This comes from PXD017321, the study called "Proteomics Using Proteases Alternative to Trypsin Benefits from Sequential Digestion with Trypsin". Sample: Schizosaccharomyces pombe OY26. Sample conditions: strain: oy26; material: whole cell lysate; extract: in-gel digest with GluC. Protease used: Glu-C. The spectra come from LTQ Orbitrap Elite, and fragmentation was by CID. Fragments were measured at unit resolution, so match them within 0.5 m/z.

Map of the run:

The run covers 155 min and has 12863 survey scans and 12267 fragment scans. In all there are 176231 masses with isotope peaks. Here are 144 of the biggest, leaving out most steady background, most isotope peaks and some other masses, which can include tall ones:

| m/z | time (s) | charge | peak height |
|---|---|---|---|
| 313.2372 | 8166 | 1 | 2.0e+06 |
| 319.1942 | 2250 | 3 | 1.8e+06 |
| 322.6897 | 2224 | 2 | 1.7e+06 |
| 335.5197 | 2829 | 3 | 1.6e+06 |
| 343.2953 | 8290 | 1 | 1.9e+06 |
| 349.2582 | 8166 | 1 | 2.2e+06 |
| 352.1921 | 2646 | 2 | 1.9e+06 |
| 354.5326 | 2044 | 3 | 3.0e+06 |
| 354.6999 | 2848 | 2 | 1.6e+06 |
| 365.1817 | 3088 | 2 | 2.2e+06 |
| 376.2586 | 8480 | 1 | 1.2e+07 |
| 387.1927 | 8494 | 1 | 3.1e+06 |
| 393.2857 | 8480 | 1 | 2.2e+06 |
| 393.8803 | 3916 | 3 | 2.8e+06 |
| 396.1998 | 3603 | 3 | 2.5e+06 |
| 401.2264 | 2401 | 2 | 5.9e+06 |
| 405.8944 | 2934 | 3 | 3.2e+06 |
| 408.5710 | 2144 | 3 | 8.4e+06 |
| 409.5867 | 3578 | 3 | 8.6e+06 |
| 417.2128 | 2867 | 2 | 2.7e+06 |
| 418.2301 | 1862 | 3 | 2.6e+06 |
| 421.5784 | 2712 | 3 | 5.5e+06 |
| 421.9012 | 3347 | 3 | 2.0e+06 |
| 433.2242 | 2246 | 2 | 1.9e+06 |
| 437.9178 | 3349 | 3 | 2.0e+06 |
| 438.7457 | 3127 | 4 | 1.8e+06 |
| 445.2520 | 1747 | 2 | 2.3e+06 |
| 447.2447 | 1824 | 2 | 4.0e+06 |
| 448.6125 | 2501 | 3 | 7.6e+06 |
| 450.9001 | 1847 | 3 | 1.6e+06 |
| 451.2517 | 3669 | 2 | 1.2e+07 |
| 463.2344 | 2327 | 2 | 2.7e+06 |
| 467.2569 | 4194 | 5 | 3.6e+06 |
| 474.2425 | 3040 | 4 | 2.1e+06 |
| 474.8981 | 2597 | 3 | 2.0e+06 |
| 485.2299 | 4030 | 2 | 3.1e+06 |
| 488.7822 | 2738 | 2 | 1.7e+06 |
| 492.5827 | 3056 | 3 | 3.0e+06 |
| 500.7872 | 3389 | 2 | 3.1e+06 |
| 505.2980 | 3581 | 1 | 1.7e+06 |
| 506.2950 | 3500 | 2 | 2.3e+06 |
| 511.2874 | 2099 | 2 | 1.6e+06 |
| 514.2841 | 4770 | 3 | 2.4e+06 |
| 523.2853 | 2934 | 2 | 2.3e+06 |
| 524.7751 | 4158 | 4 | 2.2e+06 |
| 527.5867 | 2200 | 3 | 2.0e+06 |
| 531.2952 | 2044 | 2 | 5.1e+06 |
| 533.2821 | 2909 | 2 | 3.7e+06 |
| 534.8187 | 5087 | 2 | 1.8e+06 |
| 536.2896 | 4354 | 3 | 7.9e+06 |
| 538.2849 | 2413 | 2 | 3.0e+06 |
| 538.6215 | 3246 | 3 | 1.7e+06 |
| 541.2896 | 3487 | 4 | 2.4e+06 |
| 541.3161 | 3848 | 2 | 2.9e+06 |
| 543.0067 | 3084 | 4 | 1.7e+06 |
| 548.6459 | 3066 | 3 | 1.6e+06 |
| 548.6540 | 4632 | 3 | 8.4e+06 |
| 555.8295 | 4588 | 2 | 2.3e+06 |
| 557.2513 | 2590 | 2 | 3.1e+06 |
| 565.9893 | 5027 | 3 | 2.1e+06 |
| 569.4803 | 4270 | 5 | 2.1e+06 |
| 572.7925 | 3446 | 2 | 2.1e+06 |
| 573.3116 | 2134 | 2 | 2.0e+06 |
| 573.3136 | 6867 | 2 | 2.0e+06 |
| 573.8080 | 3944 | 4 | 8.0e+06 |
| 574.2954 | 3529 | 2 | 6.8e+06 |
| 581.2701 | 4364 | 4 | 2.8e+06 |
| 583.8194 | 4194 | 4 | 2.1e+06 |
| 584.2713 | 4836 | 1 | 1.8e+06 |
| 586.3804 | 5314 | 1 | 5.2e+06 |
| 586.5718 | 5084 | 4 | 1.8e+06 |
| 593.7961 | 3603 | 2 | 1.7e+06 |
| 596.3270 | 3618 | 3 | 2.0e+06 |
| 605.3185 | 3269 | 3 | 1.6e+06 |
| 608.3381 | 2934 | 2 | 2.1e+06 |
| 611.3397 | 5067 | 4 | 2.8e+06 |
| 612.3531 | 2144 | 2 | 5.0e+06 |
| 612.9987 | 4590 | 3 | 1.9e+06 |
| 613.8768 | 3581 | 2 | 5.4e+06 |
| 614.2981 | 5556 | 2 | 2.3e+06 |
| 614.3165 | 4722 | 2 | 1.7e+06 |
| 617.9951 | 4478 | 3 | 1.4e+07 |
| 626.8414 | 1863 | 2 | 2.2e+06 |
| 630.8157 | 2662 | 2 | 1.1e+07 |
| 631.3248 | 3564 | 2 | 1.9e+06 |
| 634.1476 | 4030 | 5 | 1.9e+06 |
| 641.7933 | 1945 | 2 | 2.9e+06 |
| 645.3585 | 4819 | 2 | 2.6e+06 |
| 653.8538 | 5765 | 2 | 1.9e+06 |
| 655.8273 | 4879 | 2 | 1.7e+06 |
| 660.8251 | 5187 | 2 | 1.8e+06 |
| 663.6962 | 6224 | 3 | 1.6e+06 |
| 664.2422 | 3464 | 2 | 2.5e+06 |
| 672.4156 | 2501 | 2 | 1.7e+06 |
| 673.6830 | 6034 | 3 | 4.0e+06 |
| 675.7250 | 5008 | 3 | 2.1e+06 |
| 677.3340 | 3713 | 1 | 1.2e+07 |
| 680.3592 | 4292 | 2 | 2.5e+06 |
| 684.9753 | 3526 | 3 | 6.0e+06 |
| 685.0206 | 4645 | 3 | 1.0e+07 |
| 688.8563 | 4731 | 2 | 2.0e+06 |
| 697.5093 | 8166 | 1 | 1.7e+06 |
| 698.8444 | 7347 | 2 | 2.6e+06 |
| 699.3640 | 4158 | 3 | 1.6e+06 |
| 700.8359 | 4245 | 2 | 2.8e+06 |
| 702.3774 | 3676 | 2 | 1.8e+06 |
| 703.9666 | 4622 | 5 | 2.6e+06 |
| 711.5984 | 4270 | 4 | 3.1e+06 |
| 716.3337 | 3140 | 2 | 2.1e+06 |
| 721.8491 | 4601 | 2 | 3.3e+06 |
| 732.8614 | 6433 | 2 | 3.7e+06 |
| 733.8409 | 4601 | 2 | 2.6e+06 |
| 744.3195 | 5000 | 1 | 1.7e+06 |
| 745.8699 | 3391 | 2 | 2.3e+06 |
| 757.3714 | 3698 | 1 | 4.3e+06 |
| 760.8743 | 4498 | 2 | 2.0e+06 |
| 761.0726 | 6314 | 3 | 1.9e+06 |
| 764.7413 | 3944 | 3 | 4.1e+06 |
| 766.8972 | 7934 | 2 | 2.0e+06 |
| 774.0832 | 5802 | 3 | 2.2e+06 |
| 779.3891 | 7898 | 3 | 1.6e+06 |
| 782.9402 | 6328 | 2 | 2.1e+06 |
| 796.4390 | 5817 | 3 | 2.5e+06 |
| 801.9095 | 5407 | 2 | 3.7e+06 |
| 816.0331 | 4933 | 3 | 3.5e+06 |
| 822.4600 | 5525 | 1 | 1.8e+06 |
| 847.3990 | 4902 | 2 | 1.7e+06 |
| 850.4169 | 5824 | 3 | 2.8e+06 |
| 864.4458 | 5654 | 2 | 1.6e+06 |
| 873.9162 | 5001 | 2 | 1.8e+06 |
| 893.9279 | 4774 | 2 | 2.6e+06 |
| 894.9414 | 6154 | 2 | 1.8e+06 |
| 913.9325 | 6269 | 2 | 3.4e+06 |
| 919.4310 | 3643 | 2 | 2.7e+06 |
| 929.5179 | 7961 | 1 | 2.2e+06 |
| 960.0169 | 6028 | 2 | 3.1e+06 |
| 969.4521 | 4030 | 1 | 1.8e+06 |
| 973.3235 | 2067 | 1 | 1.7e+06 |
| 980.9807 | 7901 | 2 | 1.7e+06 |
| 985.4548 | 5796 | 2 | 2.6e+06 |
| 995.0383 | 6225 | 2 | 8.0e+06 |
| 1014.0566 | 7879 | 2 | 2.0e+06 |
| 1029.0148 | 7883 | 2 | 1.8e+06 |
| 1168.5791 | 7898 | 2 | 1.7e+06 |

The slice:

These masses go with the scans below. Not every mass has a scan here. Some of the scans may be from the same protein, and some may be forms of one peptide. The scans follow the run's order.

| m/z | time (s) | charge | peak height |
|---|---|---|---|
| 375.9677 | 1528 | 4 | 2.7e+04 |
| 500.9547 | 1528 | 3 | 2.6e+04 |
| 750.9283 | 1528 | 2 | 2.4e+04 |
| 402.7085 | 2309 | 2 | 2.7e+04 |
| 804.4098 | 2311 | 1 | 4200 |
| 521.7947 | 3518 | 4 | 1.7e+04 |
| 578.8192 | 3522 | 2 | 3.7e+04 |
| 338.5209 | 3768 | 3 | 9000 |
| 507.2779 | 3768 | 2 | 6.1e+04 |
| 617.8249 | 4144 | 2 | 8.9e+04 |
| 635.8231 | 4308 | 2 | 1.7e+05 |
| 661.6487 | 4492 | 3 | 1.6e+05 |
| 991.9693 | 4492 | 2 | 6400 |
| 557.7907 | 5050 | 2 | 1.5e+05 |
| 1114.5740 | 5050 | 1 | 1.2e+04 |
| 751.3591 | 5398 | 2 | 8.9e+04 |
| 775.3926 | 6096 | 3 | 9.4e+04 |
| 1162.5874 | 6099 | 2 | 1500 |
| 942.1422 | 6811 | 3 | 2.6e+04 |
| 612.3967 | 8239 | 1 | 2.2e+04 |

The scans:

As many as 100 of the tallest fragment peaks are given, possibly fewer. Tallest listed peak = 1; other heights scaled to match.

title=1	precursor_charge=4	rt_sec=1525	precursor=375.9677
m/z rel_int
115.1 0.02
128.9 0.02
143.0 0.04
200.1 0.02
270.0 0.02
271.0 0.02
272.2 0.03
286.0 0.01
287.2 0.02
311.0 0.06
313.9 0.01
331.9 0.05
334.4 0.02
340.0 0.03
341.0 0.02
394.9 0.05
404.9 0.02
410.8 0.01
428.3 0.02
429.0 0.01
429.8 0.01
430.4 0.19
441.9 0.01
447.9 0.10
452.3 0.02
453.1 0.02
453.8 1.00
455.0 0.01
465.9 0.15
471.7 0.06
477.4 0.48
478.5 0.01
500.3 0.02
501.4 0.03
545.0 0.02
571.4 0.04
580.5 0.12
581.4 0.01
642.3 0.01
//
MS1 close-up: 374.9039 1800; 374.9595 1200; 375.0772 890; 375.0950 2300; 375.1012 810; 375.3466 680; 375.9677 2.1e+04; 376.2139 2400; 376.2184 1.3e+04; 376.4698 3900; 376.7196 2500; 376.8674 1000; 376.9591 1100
Ion assignments:
115.1: a2
143.0: b2
394.9: y7^2+
430.4: y8^2+
447.9: y14-H2O^3+
453.8: y14^3+
465.9: y9^2+
477.4: y15^3+
501.4: y10^2+
545.0: y11^2+
571.4: b7
580.5: y12^2+
Possible peptides:
#1 AAAKASAAAANKKAKE (almost certain)

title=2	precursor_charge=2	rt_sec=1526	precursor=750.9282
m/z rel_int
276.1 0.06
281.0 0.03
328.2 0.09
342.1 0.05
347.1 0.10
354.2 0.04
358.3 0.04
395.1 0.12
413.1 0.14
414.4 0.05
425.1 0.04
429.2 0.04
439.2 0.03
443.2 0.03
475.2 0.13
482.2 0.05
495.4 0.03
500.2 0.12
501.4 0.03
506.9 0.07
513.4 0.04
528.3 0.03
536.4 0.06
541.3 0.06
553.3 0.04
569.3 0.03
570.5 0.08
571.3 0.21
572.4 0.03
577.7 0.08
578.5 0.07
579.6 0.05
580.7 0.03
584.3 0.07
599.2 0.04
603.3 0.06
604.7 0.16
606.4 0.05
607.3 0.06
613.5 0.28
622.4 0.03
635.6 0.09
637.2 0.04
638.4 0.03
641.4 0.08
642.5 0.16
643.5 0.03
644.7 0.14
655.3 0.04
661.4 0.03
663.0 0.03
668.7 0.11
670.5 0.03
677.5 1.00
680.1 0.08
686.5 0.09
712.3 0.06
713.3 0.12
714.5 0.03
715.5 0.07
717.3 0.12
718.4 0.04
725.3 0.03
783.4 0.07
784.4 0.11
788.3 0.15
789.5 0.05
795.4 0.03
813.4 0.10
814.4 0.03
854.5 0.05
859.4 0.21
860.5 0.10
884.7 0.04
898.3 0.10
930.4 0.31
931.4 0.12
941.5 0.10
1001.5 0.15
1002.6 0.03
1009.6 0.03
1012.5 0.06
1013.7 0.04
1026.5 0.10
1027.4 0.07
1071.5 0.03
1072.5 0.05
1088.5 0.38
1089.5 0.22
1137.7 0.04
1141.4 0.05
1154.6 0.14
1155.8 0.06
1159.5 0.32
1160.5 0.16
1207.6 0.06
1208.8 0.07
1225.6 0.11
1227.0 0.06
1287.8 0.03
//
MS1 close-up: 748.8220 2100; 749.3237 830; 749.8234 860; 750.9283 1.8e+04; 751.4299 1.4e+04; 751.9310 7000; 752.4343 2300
Ion assignments:
276.1: y2
342.1: b4
347.1: y3
395.1: b5-H2O
413.1: b5
475.2: y4
482.2: b6-H2O
500.2: b6
553.3: b7-H2O
571.3: b7
572.4: b7 isotope
603.3: y5
613.5: b14^2+
677.5: b15^2+
713.3: b9
717.3: y6
718.4: y6 isotope
784.4: b10
788.3: y7
789.5: y7 isotope
859.4: y8
860.5: y8 isotope
898.3: b11
930.4: y9
931.4: y9 isotope
1001.5: y10
1002.6: y10 isotope
1026.5: b12
1027.4: b12 isotope
1071.5: y11-NH3
1088.5: y11
1089.5: y11 isotope
1154.6: b13
1159.5: y12
1160.5: y12 isotope
1207.6: b14-H2O
1225.6: b14
Possible peptides:
#1 AAAKASAAAANKKAKE (almost certain)

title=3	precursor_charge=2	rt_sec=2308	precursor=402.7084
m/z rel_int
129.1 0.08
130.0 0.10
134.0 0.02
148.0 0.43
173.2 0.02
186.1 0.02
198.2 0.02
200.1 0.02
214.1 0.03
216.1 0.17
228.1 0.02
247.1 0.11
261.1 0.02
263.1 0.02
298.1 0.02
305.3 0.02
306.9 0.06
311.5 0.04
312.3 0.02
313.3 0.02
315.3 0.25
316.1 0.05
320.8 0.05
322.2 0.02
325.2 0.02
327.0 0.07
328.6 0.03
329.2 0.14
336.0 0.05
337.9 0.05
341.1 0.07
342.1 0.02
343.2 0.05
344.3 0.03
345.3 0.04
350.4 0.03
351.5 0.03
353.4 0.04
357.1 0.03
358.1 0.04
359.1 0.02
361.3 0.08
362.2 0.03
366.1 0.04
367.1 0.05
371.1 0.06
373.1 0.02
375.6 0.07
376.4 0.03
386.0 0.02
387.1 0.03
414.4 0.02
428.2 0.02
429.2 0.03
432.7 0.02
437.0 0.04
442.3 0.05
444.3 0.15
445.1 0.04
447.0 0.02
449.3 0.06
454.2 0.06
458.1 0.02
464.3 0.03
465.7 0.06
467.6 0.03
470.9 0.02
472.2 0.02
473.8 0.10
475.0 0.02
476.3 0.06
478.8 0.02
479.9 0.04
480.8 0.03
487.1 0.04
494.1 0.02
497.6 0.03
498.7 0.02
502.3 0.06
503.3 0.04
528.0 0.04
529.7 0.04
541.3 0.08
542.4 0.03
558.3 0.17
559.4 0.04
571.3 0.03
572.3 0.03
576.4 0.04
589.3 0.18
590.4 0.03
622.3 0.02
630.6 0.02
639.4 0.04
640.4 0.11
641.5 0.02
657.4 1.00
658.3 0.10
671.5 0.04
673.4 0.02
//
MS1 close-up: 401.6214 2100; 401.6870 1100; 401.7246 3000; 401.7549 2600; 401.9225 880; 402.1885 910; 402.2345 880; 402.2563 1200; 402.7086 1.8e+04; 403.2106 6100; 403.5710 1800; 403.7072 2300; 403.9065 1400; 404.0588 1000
Ion assignments:
148.0: y1
216.1: b2
247.1: y2
329.2: b3
343.2: y3-H2O
361.3: y3
444.3: b4
541.3: b5-NH3
542.4: b5-NH3 isotope
558.3: b5
559.4: b5 isotope
571.3: y5-H2O
589.3: y5
590.4: y5 isotope
639.4: b6-H2O
640.4: b6-NH3
641.5: b6-NH3 isotope
657.4: b6
658.3: b6 isotope
Possible peptides:
#1 SKLDNVE (almost certain)

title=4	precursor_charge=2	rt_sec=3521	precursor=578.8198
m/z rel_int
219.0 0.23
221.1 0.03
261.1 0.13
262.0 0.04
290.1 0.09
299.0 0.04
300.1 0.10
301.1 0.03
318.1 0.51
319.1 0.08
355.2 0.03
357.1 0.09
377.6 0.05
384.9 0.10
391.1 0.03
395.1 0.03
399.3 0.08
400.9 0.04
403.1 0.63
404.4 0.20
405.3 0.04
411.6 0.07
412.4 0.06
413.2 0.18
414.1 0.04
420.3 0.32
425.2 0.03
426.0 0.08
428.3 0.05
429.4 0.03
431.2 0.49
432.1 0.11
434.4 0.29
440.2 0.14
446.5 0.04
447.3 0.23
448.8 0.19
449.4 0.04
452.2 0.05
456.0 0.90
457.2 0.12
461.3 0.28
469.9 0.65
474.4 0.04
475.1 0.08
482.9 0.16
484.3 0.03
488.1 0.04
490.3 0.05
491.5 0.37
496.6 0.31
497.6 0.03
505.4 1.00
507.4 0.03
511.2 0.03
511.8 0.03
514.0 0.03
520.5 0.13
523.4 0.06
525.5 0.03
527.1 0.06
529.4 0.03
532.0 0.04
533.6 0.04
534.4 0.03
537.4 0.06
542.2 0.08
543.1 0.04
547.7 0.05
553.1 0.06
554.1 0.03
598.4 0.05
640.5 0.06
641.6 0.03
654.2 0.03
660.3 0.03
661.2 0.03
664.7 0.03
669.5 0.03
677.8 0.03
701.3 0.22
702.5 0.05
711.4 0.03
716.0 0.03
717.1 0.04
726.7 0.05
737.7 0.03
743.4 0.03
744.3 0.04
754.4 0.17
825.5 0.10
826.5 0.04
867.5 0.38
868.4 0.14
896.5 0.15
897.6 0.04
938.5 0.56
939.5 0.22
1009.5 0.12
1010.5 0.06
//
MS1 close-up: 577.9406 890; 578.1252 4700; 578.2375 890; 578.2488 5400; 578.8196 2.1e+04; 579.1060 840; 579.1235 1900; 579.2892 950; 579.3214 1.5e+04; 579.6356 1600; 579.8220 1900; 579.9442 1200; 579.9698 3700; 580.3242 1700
Ion assignments:
219.0: y2
290.1: y3
357.1: b3
403.1: y4
428.3: a4
434.4: b8^2+
469.9: b9^2+ or y9-H2O^2+
505.4: b10^2+
701.3: y7
702.5: y7 isotope
754.4: b7
867.5: b8
868.4: b8 isotope
938.5: b9
1009.5: b10
1010.5: b10 isotope
Possible peptides:
#1 LSRVPSNIAAE (almost certain)

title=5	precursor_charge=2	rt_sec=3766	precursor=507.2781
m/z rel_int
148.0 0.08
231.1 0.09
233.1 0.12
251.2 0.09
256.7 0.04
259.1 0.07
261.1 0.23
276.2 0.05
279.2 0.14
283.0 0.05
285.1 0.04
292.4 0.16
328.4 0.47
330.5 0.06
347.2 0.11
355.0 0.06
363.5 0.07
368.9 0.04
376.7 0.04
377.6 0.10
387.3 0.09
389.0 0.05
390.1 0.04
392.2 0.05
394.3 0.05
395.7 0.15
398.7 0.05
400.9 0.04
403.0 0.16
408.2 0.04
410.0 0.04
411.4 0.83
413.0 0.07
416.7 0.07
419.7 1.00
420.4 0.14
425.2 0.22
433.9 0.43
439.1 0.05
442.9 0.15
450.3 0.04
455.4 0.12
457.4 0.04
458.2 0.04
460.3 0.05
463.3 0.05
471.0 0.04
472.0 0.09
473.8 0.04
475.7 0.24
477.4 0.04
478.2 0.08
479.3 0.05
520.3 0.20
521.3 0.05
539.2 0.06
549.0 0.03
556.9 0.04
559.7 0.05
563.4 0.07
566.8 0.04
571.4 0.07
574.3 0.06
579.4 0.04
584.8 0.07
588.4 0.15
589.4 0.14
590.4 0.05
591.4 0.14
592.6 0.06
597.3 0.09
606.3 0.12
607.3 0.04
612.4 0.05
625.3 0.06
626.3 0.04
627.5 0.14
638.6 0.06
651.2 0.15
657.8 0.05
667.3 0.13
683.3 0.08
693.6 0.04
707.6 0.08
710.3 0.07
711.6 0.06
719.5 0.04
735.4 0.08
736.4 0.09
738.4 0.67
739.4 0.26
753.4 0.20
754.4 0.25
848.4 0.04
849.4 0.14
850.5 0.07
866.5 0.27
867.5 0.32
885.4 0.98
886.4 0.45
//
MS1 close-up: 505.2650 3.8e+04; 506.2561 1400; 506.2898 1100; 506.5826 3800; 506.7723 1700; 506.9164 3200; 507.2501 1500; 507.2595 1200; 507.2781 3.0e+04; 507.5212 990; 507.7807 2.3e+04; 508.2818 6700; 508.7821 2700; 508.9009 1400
Ion assignments:
148.0: y1
259.1: b2-NH3
261.1: y2
276.2: b2
347.2: b3
408.2: y3
433.9: b7^2+
457.4: b4-H2O
539.2: y4
588.4: b5-H2O
606.3: b5
607.3: b5 isotope
667.3: y5
735.4: b6-H2O
736.4: b6-NH3
738.4: y6
739.4: y6 isotope
753.4: b6
848.4: b7-H2O
849.4: b7-NH3
850.5: b7-NH3 isotope
866.5: b7
885.4: y7
886.4: y7 isotope
Possible peptides:
#1 KFAKMFIE (almost certain)

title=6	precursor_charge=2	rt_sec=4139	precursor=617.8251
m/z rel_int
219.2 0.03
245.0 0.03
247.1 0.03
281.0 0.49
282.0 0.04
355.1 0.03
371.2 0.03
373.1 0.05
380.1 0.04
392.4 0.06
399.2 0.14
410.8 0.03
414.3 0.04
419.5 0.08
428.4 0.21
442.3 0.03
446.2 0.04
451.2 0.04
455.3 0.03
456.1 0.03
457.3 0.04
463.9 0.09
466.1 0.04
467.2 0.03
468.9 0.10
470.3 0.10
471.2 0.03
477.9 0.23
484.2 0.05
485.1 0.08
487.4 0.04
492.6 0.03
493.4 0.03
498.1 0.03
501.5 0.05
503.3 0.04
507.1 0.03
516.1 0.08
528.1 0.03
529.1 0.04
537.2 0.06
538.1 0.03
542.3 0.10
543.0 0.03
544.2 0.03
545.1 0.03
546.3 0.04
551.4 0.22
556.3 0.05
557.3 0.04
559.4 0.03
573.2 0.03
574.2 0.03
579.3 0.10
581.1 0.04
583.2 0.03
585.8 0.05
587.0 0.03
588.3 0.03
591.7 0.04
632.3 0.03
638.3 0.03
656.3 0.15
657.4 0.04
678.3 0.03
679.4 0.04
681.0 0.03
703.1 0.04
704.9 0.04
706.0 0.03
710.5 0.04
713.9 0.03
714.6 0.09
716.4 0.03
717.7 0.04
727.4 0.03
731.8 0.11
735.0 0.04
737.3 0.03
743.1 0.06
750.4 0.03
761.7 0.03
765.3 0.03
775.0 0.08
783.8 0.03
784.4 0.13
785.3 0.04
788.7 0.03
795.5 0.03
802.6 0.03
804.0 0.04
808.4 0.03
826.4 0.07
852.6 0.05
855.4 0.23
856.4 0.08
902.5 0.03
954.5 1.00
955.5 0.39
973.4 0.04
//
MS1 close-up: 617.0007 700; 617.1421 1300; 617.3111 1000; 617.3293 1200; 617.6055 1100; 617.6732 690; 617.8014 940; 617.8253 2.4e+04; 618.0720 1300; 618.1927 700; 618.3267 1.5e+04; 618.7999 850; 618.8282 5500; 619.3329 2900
Ion assignments:
281.0: y2
371.2: a5
380.1: y3
399.2: b5
428.4: b10^2+
451.2: y4
470.3: b6
471.2: b6 isotope
477.9: b11^2+
551.4: b12^2+
579.3: y5
656.3: b8
657.4: b8 isotope
678.3: y6
765.3: y7
784.4: b9
785.3: b9 isotope
855.4: b10
856.4: b10 isotope
954.5: b11
955.5: b11 isotope
Possible peptides:
#1 KAAGAASVQAVFD (almost certain)

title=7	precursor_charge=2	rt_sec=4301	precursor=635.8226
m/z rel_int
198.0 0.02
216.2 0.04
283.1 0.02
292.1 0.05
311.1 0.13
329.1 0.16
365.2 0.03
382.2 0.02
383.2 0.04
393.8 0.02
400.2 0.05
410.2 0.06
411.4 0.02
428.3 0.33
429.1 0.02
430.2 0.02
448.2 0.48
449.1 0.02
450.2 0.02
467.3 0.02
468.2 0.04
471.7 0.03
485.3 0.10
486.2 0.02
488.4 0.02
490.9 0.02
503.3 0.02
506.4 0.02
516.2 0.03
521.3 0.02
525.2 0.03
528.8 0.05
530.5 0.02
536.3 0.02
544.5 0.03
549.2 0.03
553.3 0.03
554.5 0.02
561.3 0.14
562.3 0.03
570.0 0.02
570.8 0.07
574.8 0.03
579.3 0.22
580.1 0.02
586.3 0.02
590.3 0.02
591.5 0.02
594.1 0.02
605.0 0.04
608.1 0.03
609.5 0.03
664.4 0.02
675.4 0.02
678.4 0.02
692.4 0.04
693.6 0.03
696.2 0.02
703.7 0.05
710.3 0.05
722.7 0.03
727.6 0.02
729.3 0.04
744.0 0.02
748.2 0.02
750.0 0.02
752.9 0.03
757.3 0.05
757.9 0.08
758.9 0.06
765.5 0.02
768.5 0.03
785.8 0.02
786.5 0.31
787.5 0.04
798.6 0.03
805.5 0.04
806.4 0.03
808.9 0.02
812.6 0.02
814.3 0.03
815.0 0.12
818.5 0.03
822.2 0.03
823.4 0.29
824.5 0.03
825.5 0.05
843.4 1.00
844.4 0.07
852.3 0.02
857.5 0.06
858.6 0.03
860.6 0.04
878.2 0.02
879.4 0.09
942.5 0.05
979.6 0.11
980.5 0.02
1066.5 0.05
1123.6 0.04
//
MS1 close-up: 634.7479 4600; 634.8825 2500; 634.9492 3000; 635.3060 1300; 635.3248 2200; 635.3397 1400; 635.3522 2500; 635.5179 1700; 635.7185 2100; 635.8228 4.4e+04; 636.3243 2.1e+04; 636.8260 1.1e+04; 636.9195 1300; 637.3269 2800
Ion assignments:
292.1: y3
311.1: b3-H2O
329.1: b3
400.2: a4
410.2: b4-H2O
411.4: b4-H2O isotope
428.3: b4
429.1: b4 isotope
430.2: y4-H2O
448.2: y4
449.1: y4 isotope
467.3: b5-H2O
468.2: b5-NH3
485.3: b5
486.2: b5 isotope
561.3: y5
562.3: y5 isotope
579.3: y11^2+
692.4: b7-H2O
710.3: b7
786.5: y7
787.5: y7 isotope
805.5: b8-H2O
823.4: b8
824.5: b8 isotope
825.5: y8-H2O
843.4: y8
844.4: y8 isotope
942.5: y9
979.6: b9
980.5: b9 isotope
1066.5: b10
1123.6: b11
Possible peptides:
#1 (+42.01)-ATNVGPQIRSGE (almost certain)

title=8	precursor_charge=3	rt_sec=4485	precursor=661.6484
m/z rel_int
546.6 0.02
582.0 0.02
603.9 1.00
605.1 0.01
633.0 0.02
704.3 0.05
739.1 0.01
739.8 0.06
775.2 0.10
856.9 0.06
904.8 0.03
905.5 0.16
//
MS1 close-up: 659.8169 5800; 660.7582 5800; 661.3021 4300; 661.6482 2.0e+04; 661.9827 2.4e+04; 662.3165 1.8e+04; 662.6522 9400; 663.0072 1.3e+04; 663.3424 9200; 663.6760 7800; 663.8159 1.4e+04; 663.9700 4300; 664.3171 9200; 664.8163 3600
Ion assignments:
582.0: y11^2+
603.9: b12^2+ or y17^3+
704.3: y13^2+
739.8: y14^2+
775.2: y15^2+
904.8: y17^2+
Possible peptides:
#1 SSPYAAMLAAQDAAAKC(+57.02)KE (highly likely)

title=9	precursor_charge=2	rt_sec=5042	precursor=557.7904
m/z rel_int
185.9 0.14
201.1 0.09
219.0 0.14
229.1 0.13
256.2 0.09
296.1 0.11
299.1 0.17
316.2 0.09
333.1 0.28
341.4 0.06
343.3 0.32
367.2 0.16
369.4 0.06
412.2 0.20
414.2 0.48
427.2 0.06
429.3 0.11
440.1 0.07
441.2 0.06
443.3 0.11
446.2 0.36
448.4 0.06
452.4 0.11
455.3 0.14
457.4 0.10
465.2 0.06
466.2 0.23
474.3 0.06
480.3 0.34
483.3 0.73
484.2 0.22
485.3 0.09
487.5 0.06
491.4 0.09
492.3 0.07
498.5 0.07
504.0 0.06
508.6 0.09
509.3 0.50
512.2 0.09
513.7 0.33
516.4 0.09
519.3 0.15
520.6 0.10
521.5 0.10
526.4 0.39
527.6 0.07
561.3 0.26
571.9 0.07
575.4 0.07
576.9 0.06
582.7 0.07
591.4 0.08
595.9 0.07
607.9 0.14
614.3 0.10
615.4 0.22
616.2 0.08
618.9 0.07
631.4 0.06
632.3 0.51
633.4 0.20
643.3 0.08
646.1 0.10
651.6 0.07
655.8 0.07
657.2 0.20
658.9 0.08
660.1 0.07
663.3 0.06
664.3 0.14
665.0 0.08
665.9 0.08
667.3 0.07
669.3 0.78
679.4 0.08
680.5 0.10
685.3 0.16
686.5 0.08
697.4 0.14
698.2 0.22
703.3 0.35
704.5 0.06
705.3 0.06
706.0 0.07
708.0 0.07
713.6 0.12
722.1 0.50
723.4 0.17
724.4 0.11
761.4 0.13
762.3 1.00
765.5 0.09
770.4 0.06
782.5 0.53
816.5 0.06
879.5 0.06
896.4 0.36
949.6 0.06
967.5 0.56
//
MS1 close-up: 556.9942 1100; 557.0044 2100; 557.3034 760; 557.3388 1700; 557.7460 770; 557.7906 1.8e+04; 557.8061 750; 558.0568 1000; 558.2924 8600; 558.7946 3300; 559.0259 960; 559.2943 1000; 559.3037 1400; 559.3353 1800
Ion assignments:
201.1: y2-H2O
219.0: y2
299.1: b3
333.1: y3
412.2: b4
446.2: y4
465.2: b5-H2O
466.2: b5-NH3
483.3: b5
484.2: b5 isotope
561.3: y5
632.3: y6
633.4: y6 isotope
669.3: b7
685.3: y7-H2O
686.5: y7-H2O isotope
703.3: y7
704.5: y7 isotope
782.5: b8
816.5: y8
896.4: b9
949.6: b10-H2O
967.5: b10
Possible peptides:
#1 LGQLAADINAE (almost certain)

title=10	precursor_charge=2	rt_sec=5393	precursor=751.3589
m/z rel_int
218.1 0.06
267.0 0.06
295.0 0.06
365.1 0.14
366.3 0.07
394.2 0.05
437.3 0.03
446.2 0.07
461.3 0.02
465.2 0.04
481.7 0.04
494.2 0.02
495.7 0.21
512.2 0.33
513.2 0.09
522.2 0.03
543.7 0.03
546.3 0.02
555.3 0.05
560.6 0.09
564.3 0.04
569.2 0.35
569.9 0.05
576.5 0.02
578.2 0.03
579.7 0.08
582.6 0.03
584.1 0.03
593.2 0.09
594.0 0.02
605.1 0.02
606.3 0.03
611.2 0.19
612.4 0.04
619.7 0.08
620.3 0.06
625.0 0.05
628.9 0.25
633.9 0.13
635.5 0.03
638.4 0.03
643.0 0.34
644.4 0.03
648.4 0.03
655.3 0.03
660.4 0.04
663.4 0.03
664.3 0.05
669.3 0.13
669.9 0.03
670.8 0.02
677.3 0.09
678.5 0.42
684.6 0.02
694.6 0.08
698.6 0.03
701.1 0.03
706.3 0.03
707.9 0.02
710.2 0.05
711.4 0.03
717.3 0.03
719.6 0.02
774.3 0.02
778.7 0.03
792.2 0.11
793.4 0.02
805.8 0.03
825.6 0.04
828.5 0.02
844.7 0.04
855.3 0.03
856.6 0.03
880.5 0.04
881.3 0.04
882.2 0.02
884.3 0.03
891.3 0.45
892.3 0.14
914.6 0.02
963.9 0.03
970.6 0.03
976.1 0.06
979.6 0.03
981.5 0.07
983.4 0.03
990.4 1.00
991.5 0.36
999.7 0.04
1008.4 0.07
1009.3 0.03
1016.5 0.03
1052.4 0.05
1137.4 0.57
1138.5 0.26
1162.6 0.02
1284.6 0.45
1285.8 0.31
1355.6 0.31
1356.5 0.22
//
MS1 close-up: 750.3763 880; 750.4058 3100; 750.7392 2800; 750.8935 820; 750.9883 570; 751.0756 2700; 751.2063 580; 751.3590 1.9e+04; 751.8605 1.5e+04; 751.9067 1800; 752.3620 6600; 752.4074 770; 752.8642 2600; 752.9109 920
Ion assignments:
218.1: y2
365.1: y3
494.2: y4-H2O
495.7: b10^2+
512.2: y4
513.2: y4 isotope
569.2: b11^2+
578.2: a6
593.2: y5-H2O
606.3: b6
611.2: y5
612.4: y5 isotope
633.9: b12-H2O^2+
643.0: b12^2+
669.3: b13-H2O^2+
677.3: b7
678.5: b13^2+
774.3: b8-H2O
792.2: b8
793.4: b8 isotope
891.3: b9
892.3: b9 isotope
983.4: y9
990.4: b10
991.5: b10 isotope
1052.4: y10-H2O
1137.4: b11
1138.5: b11 isotope
1284.6: b12
1355.6: b13
1356.5: b13 isotope
Possible peptides:
#1 RGSMSSADVVFFAQ (almost certain)

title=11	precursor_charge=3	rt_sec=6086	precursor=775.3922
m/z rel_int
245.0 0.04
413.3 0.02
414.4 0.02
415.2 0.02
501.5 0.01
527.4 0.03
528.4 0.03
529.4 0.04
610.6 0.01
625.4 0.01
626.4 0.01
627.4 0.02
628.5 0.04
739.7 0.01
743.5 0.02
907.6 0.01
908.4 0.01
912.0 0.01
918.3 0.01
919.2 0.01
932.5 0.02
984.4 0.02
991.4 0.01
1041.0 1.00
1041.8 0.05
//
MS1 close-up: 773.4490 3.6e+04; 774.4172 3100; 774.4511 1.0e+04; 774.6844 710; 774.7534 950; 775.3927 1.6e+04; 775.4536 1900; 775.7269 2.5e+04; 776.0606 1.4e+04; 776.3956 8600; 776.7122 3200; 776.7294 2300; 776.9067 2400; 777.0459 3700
Ion assignments:
245.0: y2
984.4: b19^2+
1041.0: b20^2+
Possible peptides:
#1 IGM(+15.99)GIHNEPGTFKSSPLPSIPE (highly likely)

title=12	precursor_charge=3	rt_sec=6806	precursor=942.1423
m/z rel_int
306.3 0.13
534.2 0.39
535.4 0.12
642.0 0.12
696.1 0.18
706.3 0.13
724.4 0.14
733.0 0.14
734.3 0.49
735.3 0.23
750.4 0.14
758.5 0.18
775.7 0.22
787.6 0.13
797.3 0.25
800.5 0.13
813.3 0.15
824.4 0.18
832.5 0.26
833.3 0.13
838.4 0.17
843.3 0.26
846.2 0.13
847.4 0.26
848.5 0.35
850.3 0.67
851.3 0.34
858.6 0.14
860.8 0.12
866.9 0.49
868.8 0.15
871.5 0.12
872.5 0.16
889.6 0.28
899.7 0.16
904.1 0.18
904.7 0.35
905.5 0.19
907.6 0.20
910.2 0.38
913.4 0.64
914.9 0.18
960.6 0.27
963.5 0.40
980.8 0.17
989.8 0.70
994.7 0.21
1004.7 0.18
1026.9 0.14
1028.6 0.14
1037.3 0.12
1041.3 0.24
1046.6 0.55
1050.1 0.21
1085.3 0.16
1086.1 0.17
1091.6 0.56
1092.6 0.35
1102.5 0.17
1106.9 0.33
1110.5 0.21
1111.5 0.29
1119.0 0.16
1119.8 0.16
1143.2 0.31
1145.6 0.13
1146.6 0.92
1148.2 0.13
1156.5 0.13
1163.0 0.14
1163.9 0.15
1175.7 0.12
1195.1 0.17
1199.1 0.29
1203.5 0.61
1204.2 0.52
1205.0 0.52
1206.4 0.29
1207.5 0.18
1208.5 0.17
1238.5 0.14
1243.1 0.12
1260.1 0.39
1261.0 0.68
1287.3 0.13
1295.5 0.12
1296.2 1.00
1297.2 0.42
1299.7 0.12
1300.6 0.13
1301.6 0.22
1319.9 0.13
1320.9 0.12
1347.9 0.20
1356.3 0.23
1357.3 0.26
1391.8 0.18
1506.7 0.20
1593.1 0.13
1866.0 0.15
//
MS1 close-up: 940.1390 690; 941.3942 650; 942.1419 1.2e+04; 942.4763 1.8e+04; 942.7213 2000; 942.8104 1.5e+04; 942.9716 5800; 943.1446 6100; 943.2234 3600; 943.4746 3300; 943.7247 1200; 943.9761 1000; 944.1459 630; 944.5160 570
Ion assignments: no ion series assigned
Possible peptides: no confident match

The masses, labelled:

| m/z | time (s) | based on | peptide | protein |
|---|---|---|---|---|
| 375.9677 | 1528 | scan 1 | AAAKASAAAANKKAKE | zuo1 |
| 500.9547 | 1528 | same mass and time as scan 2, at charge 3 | AAAKASAAAANKKAKE | zuo1 |
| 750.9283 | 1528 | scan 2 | AAAKASAAAANKKAKE | zuo1 |
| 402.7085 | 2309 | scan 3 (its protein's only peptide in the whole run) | SKLDNVE | atp5 (rests on one peptide) |
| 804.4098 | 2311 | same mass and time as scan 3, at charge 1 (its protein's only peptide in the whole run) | SKLDNVE | atp5 (rests on one peptide) |
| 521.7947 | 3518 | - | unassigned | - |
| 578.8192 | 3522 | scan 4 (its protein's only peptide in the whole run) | LSRVPSNIAAE | SPBC651.09c (rests on one peptide) |
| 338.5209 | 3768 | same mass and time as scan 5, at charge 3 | KFAKMFIE | zuo1 |
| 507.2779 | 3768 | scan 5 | KFAKMFIE | zuo1 |
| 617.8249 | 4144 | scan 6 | KAAGAASVQAVFD | zuo1 |
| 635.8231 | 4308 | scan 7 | (+42.01)-ATNVGPQIRSGE | rps1401 |
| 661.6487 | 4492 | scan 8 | SSPYAAMLAAQDAAAKC(+57.02)KE | rps1401 |
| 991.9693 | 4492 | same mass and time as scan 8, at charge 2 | SSPYAAMLAAQDAAAKC(+57.02)KE | rps1401 |
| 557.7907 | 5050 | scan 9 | LGQLAADINAE | zuo1 |
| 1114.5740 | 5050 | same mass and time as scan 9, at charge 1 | LGQLAADINAE | zuo1 |
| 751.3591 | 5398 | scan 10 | RGSMSSADVVFFAQ | zuo1 |
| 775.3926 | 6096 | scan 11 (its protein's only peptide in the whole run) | IGM(+15.99)GIHNEPGTFKSSPLPSIPE | dak2 (rests on one peptide) |
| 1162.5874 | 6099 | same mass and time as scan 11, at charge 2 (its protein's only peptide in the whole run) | IGM(+15.99)GIHNEPGTFKSSPLPSIPE | dak2 (rests on one peptide) |
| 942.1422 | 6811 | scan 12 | unassigned | - |
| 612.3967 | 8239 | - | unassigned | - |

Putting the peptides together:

- Scans 1, 2, 5, 6, 9 and 10: 5 peptides of Zuotin (zuo1, Q9Y7I8). These scans cover residues 329-344 and 397-442 of its 442 residues.
- Scans 7 and 8: 2 peptides of Small ribosomal subunit protein uS11A (rps1401, P0CT56). These scans cover residues 2-13 and 57-75 of its 139 residues.